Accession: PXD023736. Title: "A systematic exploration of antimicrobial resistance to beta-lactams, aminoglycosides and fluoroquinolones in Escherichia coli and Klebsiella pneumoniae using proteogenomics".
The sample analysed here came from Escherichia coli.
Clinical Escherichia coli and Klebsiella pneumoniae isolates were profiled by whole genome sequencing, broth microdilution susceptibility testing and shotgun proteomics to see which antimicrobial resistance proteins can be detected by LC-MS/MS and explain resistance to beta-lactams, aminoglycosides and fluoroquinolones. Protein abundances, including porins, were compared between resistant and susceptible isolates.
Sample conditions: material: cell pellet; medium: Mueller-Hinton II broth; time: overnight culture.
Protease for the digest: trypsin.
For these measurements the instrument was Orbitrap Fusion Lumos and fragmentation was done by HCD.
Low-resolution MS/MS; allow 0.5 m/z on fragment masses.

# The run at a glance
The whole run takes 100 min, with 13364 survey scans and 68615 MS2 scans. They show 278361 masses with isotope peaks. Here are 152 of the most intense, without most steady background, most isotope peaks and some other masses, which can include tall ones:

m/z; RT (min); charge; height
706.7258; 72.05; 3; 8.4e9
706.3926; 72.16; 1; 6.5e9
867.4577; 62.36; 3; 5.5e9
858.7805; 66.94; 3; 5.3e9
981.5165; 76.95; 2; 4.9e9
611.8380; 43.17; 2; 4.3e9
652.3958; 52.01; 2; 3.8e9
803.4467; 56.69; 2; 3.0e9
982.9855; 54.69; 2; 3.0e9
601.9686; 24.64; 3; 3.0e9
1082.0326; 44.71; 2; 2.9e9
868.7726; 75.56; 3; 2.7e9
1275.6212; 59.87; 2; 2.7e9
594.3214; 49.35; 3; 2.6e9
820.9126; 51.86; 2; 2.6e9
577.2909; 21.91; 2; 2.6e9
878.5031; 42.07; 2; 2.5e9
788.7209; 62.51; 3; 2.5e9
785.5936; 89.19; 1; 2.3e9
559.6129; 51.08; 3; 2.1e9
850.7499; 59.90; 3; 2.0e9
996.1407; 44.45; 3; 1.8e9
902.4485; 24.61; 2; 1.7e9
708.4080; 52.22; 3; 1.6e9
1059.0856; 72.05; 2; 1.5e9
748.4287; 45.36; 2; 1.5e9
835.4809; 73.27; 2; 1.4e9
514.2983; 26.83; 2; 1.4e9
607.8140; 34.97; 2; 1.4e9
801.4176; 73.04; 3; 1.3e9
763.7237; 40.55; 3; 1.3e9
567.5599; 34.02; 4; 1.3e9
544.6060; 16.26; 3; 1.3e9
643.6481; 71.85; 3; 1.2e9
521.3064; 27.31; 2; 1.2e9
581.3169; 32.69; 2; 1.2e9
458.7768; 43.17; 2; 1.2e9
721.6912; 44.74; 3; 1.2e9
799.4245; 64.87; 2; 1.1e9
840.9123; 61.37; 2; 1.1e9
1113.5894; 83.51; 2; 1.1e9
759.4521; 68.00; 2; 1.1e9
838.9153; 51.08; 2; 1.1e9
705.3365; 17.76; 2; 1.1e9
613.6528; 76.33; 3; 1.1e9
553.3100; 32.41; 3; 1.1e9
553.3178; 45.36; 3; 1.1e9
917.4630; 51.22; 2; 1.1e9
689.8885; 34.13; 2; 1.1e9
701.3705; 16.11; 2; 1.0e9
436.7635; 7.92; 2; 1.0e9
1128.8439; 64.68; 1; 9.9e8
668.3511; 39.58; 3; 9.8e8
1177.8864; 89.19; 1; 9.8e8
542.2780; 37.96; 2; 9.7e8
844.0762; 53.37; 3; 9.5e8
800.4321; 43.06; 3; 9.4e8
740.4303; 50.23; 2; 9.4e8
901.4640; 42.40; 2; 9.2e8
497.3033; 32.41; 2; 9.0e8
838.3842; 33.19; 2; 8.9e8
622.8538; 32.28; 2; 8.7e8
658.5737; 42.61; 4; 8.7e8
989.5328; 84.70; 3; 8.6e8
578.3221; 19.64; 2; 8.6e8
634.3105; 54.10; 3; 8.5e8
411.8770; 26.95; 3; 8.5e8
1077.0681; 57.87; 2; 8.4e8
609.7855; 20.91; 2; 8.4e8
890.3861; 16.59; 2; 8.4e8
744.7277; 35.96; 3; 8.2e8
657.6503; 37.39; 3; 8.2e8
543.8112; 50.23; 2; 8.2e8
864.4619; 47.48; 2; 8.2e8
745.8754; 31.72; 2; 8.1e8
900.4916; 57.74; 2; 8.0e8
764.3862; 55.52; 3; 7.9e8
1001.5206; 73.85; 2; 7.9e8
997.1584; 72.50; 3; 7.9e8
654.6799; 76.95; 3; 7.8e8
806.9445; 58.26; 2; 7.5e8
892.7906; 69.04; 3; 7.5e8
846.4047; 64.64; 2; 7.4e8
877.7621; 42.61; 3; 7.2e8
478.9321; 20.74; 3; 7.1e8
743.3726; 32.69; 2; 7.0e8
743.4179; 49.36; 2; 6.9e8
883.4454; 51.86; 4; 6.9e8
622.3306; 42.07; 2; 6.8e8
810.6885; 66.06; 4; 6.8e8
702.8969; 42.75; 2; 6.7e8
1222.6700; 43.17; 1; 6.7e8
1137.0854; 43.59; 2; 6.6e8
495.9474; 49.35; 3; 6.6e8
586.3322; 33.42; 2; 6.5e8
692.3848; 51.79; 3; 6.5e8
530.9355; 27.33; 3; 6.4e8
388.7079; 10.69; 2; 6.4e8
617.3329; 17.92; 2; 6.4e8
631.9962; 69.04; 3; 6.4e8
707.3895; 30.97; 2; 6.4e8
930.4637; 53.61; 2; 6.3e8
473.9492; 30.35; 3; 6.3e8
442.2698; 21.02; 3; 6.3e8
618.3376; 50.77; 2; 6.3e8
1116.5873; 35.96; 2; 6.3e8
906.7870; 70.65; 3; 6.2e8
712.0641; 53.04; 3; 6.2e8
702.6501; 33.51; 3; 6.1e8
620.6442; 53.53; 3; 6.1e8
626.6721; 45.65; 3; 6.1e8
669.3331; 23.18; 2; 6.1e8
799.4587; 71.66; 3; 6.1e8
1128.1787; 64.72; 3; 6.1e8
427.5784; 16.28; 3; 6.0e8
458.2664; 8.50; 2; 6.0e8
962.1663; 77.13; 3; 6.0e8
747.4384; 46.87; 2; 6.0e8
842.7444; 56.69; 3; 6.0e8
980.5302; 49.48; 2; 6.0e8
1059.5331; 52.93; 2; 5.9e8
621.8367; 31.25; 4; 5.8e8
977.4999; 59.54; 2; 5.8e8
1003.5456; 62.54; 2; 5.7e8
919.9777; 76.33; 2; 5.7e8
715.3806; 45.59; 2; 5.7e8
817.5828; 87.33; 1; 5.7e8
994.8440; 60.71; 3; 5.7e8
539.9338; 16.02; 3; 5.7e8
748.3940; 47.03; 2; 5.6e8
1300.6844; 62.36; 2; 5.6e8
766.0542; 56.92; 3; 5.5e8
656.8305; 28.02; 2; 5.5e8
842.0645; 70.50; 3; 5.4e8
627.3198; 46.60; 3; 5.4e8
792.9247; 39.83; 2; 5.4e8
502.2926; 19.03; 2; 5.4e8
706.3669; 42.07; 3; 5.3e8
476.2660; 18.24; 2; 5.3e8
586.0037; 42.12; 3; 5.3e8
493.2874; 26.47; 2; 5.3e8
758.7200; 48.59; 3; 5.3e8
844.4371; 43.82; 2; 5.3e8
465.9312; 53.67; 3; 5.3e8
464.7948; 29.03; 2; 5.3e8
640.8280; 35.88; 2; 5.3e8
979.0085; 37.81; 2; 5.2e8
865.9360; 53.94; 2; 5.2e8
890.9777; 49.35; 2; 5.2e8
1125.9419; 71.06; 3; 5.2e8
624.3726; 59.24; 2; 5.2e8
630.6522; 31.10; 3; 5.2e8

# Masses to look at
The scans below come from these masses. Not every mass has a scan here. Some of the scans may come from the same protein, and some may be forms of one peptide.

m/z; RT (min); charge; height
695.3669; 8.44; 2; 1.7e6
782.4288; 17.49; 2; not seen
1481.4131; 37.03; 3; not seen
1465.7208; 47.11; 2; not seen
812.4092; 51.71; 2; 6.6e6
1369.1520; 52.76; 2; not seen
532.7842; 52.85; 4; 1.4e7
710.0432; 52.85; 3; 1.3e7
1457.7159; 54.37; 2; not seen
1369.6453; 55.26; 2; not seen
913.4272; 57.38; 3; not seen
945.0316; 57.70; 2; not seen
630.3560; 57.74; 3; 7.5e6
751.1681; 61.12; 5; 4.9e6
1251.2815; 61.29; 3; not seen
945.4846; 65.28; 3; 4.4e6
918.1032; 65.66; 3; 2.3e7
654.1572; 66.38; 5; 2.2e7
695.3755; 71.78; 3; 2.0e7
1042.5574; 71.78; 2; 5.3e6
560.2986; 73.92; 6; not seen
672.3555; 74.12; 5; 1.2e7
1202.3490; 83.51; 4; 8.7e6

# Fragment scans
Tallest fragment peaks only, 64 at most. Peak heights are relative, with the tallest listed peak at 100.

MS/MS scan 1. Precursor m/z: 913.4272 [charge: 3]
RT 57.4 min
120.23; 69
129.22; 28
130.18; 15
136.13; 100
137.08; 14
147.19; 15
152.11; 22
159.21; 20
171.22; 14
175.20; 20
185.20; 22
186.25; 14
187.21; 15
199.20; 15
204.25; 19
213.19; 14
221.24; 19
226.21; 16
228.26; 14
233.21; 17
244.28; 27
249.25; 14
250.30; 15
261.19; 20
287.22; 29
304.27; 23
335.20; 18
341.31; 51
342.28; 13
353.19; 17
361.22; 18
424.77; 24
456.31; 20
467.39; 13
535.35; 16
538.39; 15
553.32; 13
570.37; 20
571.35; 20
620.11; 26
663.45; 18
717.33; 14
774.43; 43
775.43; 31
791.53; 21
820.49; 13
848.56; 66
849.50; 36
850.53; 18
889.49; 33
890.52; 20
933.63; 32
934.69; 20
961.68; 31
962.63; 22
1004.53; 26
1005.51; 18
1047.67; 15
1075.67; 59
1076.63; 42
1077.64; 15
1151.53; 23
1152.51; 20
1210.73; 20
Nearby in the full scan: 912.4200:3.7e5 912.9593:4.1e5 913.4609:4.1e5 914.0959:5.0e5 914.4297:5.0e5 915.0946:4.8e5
What each peak is:
mz,ion
120.23,F immonium
129.22,y1-H2O
136.13,Y immonium
147.19,y1
171.22,y3²⁺
187.21,y2-NH3
204.25,y2
287.22,b2-NH3
304.27,b2
341.31,y3
424.77,b8²⁺
456.31,y4
538.39,b10²⁺
553.32,y5-NH3
570.37,y5
620.11,b11²⁺
663.45,b5
717.33,y6
774.43,y7
791.53,b7
848.56,b8
849.50,b8 isotope
889.49,y8
890.52,y8 isotope
933.63,a9
961.68,b9
962.63,b9 isotope
1004.53,y9
1005.51,y9 isotope
1047.67,a10
1075.67,b10
1076.63,b10 isotope
1151.53,y10
1152.51,y10 isotope
1210.73,a11
Suggested sequence: FRPYVGAGINYTTFFDN[Deamidated]GFNDHGK 0.90

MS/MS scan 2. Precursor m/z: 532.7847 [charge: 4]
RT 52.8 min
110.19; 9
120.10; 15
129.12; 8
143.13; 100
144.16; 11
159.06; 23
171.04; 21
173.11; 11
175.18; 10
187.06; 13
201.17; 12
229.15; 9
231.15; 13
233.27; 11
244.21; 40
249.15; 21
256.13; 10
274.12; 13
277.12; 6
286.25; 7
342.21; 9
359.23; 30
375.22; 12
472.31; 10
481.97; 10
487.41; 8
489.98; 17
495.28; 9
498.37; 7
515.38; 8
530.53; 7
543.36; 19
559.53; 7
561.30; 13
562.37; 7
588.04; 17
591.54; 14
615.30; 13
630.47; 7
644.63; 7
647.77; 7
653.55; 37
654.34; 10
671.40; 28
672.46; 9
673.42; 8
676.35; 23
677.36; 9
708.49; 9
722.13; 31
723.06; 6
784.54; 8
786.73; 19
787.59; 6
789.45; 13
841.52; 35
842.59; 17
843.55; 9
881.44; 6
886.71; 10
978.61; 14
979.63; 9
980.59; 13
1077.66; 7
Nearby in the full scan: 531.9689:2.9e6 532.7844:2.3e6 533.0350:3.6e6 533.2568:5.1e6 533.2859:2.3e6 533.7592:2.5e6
What each peak is:
mz,ion
110.19,H immonium
143.13,a2
171.04,b2
175.18,y1
244.21,y2-H2O
286.25,b3
342.21,y3-NH3
359.23,y3
472.31,y4
481.97,y13³⁺
489.98,y9²⁺
530.53,y10-H2O²⁺
543.36,y5
591.54,y16³⁺
615.30,y17³⁺
653.55,y12²⁺
671.40,y6
672.46,y6 isotope
722.13,y13²⁺
784.54,y7
786.73,y14²⁺
841.52,y8
842.59,y8 isotope
886.71,y16²⁺
978.61,y9
1077.66,y10
Suggested sequence: GLDASIEHDIVHGLQALPSR 0.99

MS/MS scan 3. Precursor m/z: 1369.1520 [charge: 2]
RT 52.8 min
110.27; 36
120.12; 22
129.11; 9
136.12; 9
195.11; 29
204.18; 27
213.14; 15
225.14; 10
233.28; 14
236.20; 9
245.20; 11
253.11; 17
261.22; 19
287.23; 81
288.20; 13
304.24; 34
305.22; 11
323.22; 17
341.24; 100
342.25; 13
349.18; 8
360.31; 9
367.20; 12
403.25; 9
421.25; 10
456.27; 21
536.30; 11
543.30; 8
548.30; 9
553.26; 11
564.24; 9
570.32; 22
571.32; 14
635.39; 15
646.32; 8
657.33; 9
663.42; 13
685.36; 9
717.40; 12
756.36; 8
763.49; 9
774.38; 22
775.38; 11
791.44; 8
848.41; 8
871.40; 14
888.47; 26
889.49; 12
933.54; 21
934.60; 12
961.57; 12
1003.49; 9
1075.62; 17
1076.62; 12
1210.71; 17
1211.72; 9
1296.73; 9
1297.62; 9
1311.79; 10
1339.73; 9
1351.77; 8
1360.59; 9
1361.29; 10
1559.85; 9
Against scan 1, the neutral mass is about 0.97 Da lighter. The peaks in common include scan 1's b9, b10, y2, y3, y4, y5, y6 and y7.
What each peak is:
mz,ion
110.27,H immonium
129.11,y1-H2O
136.12,Y immonium
204.18,y2
287.23,b2-NH3
304.24,b2
323.22,y3-H2O
341.24,y3
456.27,y4
536.30,a4
553.26,y5-NH3
564.24,b4
570.32,y5
635.39,a5
646.32,b5-NH3
663.42,b5
717.40,y6
756.36,y7-H2O
763.49,a7
774.38,y7
775.38,y7 isotope
791.44,b7
848.41,b8
871.40,y8-NH3
888.47,y8
889.49,y8 isotope
933.54,a9
961.57,b9
1003.49,y9
1075.62,b10
1076.62,b10 isotope
1210.71,a11
1297.62,y11
1339.73,b12
1559.85,a14
Suggested sequence: FRPYVGAGINYTTFFDNGFNDHGK 0.90

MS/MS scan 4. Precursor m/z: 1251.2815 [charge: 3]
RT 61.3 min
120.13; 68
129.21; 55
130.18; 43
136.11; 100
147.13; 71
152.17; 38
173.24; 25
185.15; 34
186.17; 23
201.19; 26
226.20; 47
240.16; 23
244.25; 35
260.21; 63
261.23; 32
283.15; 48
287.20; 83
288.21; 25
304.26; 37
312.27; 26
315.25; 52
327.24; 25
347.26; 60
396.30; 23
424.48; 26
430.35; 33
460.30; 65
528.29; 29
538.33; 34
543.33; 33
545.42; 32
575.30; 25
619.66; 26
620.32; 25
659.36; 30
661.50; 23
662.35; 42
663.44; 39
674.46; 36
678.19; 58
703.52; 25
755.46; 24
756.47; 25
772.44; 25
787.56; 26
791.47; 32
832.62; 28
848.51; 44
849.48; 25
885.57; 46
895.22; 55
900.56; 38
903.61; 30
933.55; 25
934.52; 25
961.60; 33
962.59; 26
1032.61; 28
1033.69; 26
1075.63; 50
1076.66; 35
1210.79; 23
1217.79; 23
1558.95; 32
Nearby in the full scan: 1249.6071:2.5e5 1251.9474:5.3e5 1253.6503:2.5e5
What each peak is:
mz,ion
120.13,F immonium
129.21,y1-H2O
136.11,Y immonium
147.13,y1
201.19,b3²⁺
260.21,y2
283.15,b4²⁺
287.20,b2-NH3
304.26,b2
347.26,y3
396.30,b7²⁺
460.30,y4
538.33,b10²⁺
575.30,y5
620.32,b11²⁺
661.50,b12-H2O²⁺
662.35,y6
791.47,b7
832.62,y8 or y23-H2O³⁺
848.51,b8
849.48,b8 isotope
903.61,y9
933.55,a9
961.60,b9
962.59,b9 isotope
1032.61,y10
1075.63,b10
1076.66,b10 isotope
1217.79,y12
Suggested sequence: FRPYVGAGINYTTFFDNGFNDHGKEAGLSDLSLK as its M+1 isotope 0.80; alternatively FRPYVGAGINYTTFFDN[Deamidated]GFNDHGKEAGLSDLSLK 0.10
Deamidation and a 13C precursor both add about 1 Da.

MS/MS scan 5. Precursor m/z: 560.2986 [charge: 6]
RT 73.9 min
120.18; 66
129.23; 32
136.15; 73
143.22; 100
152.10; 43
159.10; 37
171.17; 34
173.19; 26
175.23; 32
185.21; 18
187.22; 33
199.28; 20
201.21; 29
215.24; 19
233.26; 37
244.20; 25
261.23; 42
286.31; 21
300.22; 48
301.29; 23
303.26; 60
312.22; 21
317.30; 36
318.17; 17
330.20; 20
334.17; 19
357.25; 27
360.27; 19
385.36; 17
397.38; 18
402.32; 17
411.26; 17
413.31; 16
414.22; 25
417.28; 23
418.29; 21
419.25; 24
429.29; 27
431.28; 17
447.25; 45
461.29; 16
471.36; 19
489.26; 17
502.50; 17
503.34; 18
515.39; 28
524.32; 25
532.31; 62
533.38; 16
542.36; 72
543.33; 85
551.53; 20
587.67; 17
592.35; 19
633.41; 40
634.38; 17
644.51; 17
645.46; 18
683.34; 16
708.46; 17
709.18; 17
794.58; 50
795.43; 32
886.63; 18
What each peak is:
mz,ion
143.22,a2
171.17,b2
175.23,y1
286.31,b3 or y2-NH3
303.26,y2
317.30,y5²⁺
357.25,b4
418.29,y3
503.34,y8²⁺
633.41,y5
634.38,y5 isotope
644.51,b12²⁺
794.58,y13²⁺
886.63,y15²⁺
Suggested sequence: GLDASIEHDIVHGLQALPSRIEQMLSQDKR 0.90

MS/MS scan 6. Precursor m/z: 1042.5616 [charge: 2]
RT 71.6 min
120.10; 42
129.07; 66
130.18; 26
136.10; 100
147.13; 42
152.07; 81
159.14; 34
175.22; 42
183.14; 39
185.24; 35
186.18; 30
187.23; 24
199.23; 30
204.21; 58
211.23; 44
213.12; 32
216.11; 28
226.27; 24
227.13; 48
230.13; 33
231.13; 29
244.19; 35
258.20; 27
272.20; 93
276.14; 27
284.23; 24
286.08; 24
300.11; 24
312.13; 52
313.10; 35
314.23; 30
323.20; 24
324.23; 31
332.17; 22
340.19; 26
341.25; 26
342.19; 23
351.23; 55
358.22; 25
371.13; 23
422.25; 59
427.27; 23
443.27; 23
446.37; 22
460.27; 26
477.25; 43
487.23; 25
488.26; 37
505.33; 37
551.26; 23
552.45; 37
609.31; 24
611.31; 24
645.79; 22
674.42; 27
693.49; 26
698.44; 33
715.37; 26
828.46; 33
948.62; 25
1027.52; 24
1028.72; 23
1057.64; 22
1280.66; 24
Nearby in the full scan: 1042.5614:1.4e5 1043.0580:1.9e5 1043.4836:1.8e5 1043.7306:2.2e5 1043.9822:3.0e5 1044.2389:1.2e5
What each peak is:
mz,ion
120.10,F immonium
129.07,y1-H2O
136.10,Y immonium
147.13,y1
204.21,y2
216.11,a2
226.27,b2-H2O
227.13,b2-NH3
244.19,b2
340.19,b3-H2O
341.25,b3-NH3
351.23,y3
358.22,b3
422.25,y4
477.25,a4
487.23,b4-H2O
488.26,b4-NH3
505.33,b4
693.49,y7
698.44,b6-NH3
715.37,b6
828.46,b7
Suggested sequence: KDNFPLLLDYATSAIAFGK 0.99

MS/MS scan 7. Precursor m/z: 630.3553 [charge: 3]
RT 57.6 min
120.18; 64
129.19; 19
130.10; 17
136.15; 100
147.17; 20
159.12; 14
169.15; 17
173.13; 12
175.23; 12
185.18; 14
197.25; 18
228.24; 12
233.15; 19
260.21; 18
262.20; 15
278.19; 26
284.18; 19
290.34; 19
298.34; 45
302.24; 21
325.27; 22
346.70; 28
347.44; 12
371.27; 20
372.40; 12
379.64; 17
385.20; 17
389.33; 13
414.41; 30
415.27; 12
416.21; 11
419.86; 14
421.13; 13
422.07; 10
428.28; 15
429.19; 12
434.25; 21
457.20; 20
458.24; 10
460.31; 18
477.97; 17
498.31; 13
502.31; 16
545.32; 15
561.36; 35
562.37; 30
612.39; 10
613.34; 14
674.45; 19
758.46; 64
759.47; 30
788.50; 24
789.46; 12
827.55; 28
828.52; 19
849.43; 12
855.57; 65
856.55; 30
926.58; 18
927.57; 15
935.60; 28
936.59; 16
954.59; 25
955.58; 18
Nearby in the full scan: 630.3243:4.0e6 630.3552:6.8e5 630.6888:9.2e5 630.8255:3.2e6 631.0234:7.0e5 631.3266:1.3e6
What each peak is:
mz,ion
120.18,F immonium
129.19,y1-H2O
136.15,Y immonium
147.17,y1
260.21,y2
298.34,b5²⁺
371.27,y3-H2O
385.20,b3
389.33,y3
428.28,b7²⁺
460.31,y4
477.97,b8²⁺
498.31,b4
561.36,y5
674.45,y6
788.50,y7
789.46,y7 isotope
827.55,a7
855.57,b7
856.55,b7 isotope
935.60,y8
954.59,b8
955.58,b8 isotope
Suggested sequence: IDRLPPYVFNITAELK 0.99

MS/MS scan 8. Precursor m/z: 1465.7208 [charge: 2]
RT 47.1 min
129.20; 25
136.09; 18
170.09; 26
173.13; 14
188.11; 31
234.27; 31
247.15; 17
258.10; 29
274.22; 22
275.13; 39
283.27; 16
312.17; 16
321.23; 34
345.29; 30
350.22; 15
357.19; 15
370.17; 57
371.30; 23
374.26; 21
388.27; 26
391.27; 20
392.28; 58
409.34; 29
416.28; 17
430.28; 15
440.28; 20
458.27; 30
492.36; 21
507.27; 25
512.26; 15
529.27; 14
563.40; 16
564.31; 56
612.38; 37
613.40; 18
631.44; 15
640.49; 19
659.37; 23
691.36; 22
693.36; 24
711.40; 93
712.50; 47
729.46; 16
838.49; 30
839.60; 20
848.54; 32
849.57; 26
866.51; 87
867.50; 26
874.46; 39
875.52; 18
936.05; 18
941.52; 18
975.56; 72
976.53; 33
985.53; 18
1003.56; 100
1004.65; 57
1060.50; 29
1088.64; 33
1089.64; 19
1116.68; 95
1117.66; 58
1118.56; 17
What each peak is:
mz,ion
129.20,y1-H2O
136.09,Y immonium
173.13,b2
234.27,y2
321.23,y3
345.29,b4
374.26,y4-H2O
392.28,y4
430.28,a5
440.28,b5-H2O
458.27,b5
507.27,y5
529.27,b6
564.31,y6
612.38,b7-H2O
613.40,b7-H2O isotope
693.36,y7-H2O
711.40,y7
712.50,y7 isotope
729.46,b8
838.49,a9
848.54,b9-H2O
866.51,b9
867.50,b9 isotope
874.46,y8
875.52,y8 isotope
936.05,b18²⁺
975.56,a10
985.53,b10-H2O
1003.56,b10
1004.65,b10 isotope
1060.50,y9
1088.64,a11
1116.68,b11
1117.66,b11 isotope
Suggested sequence: ATGDIATVHHLPPTLM[Oxidation]AQWYFGDASSK 0.90

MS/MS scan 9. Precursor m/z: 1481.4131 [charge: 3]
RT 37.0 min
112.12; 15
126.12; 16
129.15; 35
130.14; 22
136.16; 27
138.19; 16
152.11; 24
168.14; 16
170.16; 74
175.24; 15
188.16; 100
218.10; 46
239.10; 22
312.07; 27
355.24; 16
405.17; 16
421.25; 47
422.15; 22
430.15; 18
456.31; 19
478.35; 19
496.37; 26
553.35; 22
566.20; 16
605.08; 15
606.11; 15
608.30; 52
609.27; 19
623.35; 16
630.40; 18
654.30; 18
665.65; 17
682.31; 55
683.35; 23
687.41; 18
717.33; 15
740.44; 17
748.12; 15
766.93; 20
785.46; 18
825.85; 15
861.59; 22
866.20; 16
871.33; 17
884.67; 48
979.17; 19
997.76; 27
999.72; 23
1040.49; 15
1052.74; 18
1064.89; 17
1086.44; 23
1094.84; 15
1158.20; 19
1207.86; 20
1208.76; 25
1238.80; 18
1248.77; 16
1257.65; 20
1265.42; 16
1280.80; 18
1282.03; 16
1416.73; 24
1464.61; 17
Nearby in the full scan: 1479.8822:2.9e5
What each peak is:
mz,ion
129.15,y1-H2O
478.35,b4-H2O
496.37,b4
553.35,b5
605.08,b11²⁺
682.31,b6
683.35,b6 isotope
884.67,y7
1158.20,b21²⁺
1207.86,b22²⁺
1208.76,b11
1238.80,y21²⁺
1416.73,b13
Suggested sequence: WATHGEPSEVNAHPHVSEHIVVVHN[Deamidated]GIIENHEPLREELK as its M+1 isotope 0.55; alternatively WATHGEPSEVNAHPHVSEHIVVVHNGIIEN[Deamidated]HEPLREELK as its M+1 isotope 0.25; alternatively WATHGEPSEVNAHPHVSEHIVVVHNGIIENHEPLREELK as its M+2 isotope 0.05
Deamidation and a 13C precursor both add about 1 Da.

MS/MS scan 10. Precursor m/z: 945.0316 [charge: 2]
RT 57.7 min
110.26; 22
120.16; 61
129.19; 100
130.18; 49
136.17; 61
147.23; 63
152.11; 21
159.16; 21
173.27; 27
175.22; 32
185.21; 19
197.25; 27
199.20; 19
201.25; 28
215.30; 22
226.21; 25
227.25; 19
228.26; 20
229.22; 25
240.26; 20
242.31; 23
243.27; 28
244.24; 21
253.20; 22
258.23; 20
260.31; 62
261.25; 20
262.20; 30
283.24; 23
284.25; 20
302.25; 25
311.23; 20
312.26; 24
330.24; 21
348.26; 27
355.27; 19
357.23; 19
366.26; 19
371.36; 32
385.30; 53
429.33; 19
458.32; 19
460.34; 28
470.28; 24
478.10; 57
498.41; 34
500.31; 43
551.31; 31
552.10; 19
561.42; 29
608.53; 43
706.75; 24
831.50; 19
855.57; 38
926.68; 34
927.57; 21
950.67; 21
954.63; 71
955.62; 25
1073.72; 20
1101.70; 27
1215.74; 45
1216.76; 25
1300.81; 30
The same neutral mass as scan 7, at another charge and at about the same time. Recurring here: scan 7's b4, b7, b8, b8²⁺, y1, y2, y4 and y5.
What each peak is:
mz,ion
120.16,F immonium
129.19,y1-H2O
136.17,Y immonium
147.23,y1
201.25,a2
229.22,b2
242.31,y2-H2O
243.27,y2-NH3
260.31,y2
357.23,a3
371.36,y3-H2O
385.30,b3
460.34,y4
478.10,b8²⁺
498.41,b4
551.31,b9²⁺
561.42,y5
608.53,b10²⁺
855.57,b7
954.63,b8
955.62,b8 isotope
1073.72,a9
1101.70,b9
1215.74,b10
1216.76,b10 isotope
Suggested sequence: IDRLPPYVFNITAELK 0.99

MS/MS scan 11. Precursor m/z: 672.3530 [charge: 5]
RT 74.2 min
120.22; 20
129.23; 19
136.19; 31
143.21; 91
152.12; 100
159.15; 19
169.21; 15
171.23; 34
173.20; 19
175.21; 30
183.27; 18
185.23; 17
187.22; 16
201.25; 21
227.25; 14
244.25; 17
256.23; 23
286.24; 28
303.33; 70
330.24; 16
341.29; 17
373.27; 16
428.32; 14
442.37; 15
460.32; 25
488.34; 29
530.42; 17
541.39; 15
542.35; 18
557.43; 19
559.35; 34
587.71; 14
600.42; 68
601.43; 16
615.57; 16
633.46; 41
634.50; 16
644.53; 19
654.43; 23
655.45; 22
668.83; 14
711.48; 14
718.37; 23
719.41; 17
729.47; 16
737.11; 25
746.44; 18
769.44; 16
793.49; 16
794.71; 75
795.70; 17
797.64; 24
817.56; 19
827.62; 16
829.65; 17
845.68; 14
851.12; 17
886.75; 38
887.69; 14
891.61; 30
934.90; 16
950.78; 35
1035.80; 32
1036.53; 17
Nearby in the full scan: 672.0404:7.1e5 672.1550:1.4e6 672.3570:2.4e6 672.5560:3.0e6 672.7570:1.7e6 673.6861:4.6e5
What each peak is:
mz,ion
143.21,a2
152.12,y2²⁺
171.23,b2
175.21,y1
286.24,b3
303.33,y2
557.43,b6
633.46,y5
634.50,y5 isotope
644.53,b12²⁺
668.83,precursor-H2O⁵⁺
729.47,y6-NH3 or b14²⁺
746.44,y6
793.49,b15²⁺
794.71,y13²⁺
851.12,y14²⁺
886.75,y15²⁺
950.78,y16²⁺
1035.80,y18²⁺
Suggested sequence: GLDASIEHDIVHGLQALPSRIEQMLSQDKR as its M+1 isotope 0.75; alternatively GLDASIEHDIVHGLQ[Deamidated]ALPSRIEQMLSQDKR 0.05

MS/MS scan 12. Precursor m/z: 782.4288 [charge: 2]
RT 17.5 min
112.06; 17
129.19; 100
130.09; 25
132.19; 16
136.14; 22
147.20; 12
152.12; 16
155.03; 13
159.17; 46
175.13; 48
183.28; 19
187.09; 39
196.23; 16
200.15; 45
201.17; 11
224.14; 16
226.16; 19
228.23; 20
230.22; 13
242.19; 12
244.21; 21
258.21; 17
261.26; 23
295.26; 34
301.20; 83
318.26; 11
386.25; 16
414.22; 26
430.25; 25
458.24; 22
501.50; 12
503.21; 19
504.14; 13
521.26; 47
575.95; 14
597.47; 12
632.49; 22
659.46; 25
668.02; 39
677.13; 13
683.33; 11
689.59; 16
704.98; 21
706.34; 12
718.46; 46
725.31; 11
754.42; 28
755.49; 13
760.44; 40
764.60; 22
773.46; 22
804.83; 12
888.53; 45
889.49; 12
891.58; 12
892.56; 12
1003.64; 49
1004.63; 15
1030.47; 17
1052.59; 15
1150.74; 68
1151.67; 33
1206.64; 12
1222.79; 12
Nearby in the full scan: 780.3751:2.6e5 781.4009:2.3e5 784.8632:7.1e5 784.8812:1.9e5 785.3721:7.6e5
What each peak is:
mz,ion
159.17,a2
175.13,y1
187.09,b2
301.20,b3
386.25,a4
414.22,b4
575.95,y10²⁺
632.49,y11²⁺
659.46,y6
689.59,y12²⁺
760.44,y7
773.46,precursor-H2O²⁺
888.53,y8
889.49,y8 isotope
1003.64,y9
1004.63,y9 isotope
1150.74,y10
1151.67,y10 isotope
Suggested sequence: SVNIFDKTGAEVKR 0.99

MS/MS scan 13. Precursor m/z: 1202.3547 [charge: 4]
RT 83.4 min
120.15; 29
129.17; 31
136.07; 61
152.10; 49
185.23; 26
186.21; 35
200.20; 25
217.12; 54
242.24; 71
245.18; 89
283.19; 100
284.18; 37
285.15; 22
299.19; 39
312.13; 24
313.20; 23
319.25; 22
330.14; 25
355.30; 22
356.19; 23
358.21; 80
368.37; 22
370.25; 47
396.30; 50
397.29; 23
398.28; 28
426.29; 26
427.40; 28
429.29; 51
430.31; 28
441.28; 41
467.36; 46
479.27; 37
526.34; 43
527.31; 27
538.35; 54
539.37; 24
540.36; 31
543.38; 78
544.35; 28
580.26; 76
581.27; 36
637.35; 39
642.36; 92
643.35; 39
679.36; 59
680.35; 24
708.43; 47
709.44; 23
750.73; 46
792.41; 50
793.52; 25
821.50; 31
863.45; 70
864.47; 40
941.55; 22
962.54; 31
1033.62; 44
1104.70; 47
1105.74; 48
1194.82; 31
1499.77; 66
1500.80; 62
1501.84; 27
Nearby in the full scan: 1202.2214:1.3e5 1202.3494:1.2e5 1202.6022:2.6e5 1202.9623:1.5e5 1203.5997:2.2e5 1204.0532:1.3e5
What each peak is: none made
Suggested sequence: unknown

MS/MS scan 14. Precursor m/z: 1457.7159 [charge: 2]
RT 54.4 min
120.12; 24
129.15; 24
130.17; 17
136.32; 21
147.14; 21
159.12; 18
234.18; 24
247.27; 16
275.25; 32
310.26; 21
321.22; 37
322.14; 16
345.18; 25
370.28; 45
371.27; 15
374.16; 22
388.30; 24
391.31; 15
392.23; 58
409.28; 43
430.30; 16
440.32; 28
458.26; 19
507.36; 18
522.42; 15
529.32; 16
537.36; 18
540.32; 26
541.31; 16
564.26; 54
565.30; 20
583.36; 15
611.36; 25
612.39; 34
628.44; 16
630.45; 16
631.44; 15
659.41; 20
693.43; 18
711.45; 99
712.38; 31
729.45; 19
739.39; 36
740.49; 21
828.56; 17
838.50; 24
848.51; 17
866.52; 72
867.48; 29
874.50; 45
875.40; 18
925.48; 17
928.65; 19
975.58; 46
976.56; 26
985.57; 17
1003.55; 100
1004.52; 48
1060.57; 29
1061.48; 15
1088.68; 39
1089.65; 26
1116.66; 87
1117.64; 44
Compared with scan 8, this peptide measures about 16.01 Da lighter. Shared peaks include scan 8's b11, y2, y3, y4, y5, y6, y8 and y9.
What each peak is:
mz,ion
120.12,F immonium
129.15,y1-H2O
147.14,y1
159.12,W immonium
234.18,y2
321.22,y3
345.18,b4
392.23,y4
430.30,a5
440.32,b5-H2O
458.26,b5
507.36,y5
529.32,b6
564.26,y6
565.30,y6 isotope
612.39,b7-H2O
630.45,b7
711.45,y7 or b8-H2O
729.45,b8
838.50,a9
848.51,b9-H2O
866.52,b9
867.48,b9 isotope
874.50,y8
875.40,y8 isotope
975.58,a10
985.57,b10-H2O
1003.55,b10
1004.52,b10 isotope
1060.57,y9
1061.48,y9 isotope
1088.68,a11
1116.66,b11
1117.64,b11 isotope
Suggested sequence: ATGDIATVHHLPPTLMAQWYFGDASSK 0.99

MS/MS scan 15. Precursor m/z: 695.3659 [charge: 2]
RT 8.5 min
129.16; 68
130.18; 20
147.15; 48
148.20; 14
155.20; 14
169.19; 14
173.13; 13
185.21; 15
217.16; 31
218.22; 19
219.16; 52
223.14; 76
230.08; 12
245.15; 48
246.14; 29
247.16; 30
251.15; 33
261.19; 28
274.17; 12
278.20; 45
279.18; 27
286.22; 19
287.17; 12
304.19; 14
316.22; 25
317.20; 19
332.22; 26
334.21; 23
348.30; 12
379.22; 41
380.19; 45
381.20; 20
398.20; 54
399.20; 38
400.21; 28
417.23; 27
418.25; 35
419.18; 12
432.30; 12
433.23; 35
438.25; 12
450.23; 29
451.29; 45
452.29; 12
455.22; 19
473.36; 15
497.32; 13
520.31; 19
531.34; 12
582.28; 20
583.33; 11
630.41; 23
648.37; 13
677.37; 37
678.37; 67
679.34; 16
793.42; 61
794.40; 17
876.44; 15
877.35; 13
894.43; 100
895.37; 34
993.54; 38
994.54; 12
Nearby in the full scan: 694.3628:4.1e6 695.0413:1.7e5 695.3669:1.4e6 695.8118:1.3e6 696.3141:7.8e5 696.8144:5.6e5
What each peak is: none made
Suggested sequence: unidentified

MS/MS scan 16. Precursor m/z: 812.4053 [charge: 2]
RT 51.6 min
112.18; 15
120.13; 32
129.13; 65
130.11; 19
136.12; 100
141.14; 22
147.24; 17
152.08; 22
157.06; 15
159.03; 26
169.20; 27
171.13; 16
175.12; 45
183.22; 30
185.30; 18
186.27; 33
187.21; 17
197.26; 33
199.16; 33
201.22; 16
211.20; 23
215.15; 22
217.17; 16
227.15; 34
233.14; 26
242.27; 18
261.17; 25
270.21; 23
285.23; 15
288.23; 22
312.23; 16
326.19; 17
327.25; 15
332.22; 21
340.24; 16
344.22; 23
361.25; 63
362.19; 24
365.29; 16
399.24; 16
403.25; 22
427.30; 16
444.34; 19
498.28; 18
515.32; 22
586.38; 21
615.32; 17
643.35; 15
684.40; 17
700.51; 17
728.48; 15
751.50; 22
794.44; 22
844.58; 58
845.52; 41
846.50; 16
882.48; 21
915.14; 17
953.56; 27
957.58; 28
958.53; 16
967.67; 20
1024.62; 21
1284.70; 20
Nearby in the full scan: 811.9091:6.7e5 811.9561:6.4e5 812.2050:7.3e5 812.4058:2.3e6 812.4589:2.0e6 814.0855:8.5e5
What each peak is:
mz,ion
120.13,F immonium
129.13,y1-H2O
136.12,Y immonium
147.24,y1
183.22,a2
201.22,y2-NH3
211.20,b2
312.23,a3
340.24,b3
365.29,y3
643.35,a6
751.50,y7
882.48,y8
953.56,y9
1024.62,y10
1284.70,y12
Suggested sequence: IPEPYAAMGSLEFAK 0.99

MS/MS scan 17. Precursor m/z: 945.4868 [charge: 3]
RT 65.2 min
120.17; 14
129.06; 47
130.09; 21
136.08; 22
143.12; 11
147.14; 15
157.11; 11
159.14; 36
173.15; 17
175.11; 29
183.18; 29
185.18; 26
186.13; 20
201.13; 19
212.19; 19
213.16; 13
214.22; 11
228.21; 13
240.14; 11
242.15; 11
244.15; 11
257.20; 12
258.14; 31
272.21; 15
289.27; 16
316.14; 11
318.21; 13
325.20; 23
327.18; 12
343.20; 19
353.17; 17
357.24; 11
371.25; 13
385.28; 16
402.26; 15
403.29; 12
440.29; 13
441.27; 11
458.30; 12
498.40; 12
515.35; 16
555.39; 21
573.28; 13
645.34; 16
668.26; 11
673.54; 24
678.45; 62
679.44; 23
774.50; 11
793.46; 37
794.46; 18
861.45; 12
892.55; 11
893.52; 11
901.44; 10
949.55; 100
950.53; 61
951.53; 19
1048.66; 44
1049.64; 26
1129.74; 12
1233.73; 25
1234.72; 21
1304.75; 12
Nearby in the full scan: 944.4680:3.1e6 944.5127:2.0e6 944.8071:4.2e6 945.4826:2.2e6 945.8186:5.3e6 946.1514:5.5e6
What each peak is:
mz,ion
136.08,Y immonium
157.11,y1-H2O
159.14,W immonium
173.15,a2
175.11,y1
183.18,b2-H2O
201.13,b2
240.14,b3-H2O
258.14,b3
272.21,y2-NH3
289.27,y2
343.20,a4
353.17,b4-H2O
371.25,b4
385.28,y3-NH3
402.26,y3
440.29,b5-H2O
458.30,b5
515.35,y4
573.28,b6
678.45,y5
679.44,y5 isotope
793.46,y6
794.46,y6 isotope
892.55,y7
949.55,y8
950.53,y8 isotope
1048.66,y9
1049.64,y9 isotope
1129.74,b11
1233.73,y11
1234.72,y11 isotope
1304.75,y12
Suggested sequence: EAGLSDLSLKDSWGAAGQVGVDYLINR 0.99

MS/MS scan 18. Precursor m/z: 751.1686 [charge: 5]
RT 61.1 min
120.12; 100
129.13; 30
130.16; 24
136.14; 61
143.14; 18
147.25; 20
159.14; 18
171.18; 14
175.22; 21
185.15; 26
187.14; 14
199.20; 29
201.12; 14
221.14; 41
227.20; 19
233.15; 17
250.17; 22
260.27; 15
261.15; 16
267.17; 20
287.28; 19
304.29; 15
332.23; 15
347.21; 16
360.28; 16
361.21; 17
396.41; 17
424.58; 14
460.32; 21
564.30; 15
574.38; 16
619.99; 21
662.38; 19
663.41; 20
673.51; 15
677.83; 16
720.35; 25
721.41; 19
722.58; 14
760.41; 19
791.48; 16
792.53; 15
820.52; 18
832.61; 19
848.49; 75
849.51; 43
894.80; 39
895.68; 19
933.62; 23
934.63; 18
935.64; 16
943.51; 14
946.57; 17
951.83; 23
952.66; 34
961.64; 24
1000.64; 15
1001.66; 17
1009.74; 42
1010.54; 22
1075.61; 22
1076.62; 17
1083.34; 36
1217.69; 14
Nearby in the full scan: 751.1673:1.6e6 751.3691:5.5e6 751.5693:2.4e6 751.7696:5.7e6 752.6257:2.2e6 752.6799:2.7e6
Relative to scan 1, this peptide measures about 1013.55 Da heavier. The peaks in common include that scan's b2, b5, b7, b8, b9, b10, b11²⁺ and y1. Shifted by that mass: that scan's y2 to 1217.69 (y12 here).
What each peak is:
mz,ion
120.12,F immonium
129.13,y1-H2O
136.14,Y immonium
147.25,y1
201.12,b3²⁺
260.27,y2
304.29,b2
347.21,y3
396.41,b7²⁺
460.32,y4
564.30,b4
619.99,b11²⁺
662.38,y6
663.41,b5
720.35,b6
791.48,b7
820.52,a8
832.61,y8
848.49,b8
849.51,b8 isotope
894.80,y17²⁺
933.62,a9
961.64,b9
1000.64,y19-H2O²⁺
1009.74,y19²⁺
1075.61,b10
1076.62,b10 isotope
1083.34,y20²⁺
1217.69,y12
Suggested sequence: FRPYVGAGINYTTFFDN[Deamidated]GFNDHGKEAGLSDLSLK 0.80; alternatively FRPYVGAGINYTTFFDNGFN[Deamidated]DHGKEAGLSDLSLK 0.10
Too few site-determining ions to place the modification firmly.

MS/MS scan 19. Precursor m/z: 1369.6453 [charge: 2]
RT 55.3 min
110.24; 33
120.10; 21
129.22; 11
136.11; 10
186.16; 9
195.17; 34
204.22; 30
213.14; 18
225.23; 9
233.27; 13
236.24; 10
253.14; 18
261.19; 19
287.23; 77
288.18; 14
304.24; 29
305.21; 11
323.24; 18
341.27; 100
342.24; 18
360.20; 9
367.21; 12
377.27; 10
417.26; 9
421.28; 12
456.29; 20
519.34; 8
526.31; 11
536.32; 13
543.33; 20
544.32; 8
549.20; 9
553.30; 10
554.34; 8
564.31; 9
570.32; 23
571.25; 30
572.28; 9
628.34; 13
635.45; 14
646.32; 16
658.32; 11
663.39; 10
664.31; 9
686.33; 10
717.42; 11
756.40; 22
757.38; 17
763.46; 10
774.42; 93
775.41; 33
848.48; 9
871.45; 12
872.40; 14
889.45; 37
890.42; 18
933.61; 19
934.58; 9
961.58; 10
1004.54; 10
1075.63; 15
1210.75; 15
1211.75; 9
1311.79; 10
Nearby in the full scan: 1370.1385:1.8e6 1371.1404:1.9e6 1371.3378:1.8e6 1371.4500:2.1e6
The same neutral mass as scan 1, at another charge, but 2 min earlier. The peaks in common include scan 1's y2, y3, y4, y5, y6, y7, y8 and y9.
What each peak is:
mz,ion
110.24,H immonium
129.22,y1-H2O
136.11,Y immonium
186.16,y2-H2O
204.22,y2
287.23,b2-NH3
304.24,b2
323.24,y3-H2O
341.27,y3
456.29,y4
536.32,a4
553.30,y5-NH3
564.31,b4
570.32,y5
635.45,a5
646.32,b5-NH3
663.39,b5
717.42,y6
756.40,y7-H2O
763.46,a7
774.42,y7
775.41,y7 isotope
848.48,b8
871.45,y8-H2O
872.40,y8-NH3
889.45,y8
890.42,y8 isotope
933.61,a9
961.58,b9
1004.54,y9
1075.63,b10
1210.75,a11
1311.79,a12
Suggested sequence: FRPYVGAGINYTTFFDN[Deamidated]GFNDHGK 0.95

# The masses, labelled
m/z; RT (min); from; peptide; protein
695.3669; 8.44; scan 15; unknown; -
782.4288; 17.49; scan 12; SVNIFDKTGAEVKR; glmS
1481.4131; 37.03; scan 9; WATHGEPSEVNAHPHVSEHIVVVHN[Deamidated]GIIENHEPLREELK as its M+1 isotope (uncertain); glmS
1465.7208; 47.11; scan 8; ATGDIATVHHLPPTLM[Oxidation]AQWYFGDASSK; ompW
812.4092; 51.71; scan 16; IPEPYAAMGSLEFAK; alaC
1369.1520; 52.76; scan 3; FRPYVGAGINYTTFFDNGFNDHGK; ompW
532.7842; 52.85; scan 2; GLDASIEHDIVHGLQALPSR; glmS
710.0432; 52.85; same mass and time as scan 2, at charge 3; GLDASIEHDIVHGLQALPSR; glmS
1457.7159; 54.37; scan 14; ATGDIATVHHLPPTLMAQWYFGDASSK; ompW
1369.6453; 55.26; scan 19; FRPYVGAGINYTTFFDN[Deamidated]GFNDHGK; ompW
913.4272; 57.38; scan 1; FRPYVGAGINYTTFFDN[Deamidated]GFNDHGK; ompW
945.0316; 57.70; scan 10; IDRLPPYVFNITAELK; alaC
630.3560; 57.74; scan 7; IDRLPPYVFNITAELK; alaC
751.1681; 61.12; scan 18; FRPYVGAGINYTTFFDN[Deamidated]GFNDHGKEAGLSDLSLK (site uncertain); ompW
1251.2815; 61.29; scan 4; FRPYVGAGINYTTFFDNGFNDHGKEAGLSDLSLK as its M+1 isotope (uncertain); ompW
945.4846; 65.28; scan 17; EAGLSDLSLKDSWGAAGQVGVDYLINR; ompW
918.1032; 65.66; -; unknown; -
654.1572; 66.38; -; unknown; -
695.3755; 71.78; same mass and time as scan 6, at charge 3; KDNFPLLLDYATSAIAFGK; hcxB
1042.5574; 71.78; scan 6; KDNFPLLLDYATSAIAFGK; hcxB
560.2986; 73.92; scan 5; GLDASIEHDIVHGLQALPSRIEQMLSQDKR; glmS
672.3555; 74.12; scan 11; GLDASIEHDIVHGLQALPSRIEQMLSQDKR as its M+1 isotope (uncertain); glmS, if the peptide is right
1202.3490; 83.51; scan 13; unknown; -

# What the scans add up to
- Scans 1, 3, 4, 8, 14, 17, 18 and 19: 4 peptides of Outer membrane protein W (ompW, P0A915). These scans cover residues 90-167 of its 212 residues.
- Scans 2, 5, 9 and 12: 4 peptides of Glutamine--fructose-6-phosphate aminotransferase [isomerizing] (glmS, Q8XEG2). These scans cover residues 75-113, 219-232 and 425-454 of its 609 residues. Scan 11 may belong here too.
- Scans 7, 10 and 16: 2 peptides of Glutamate-pyruvate aminotransferase AlaC (alaC, P77434). These scans cover residues 13-28 and 334-348 of its 412 residues.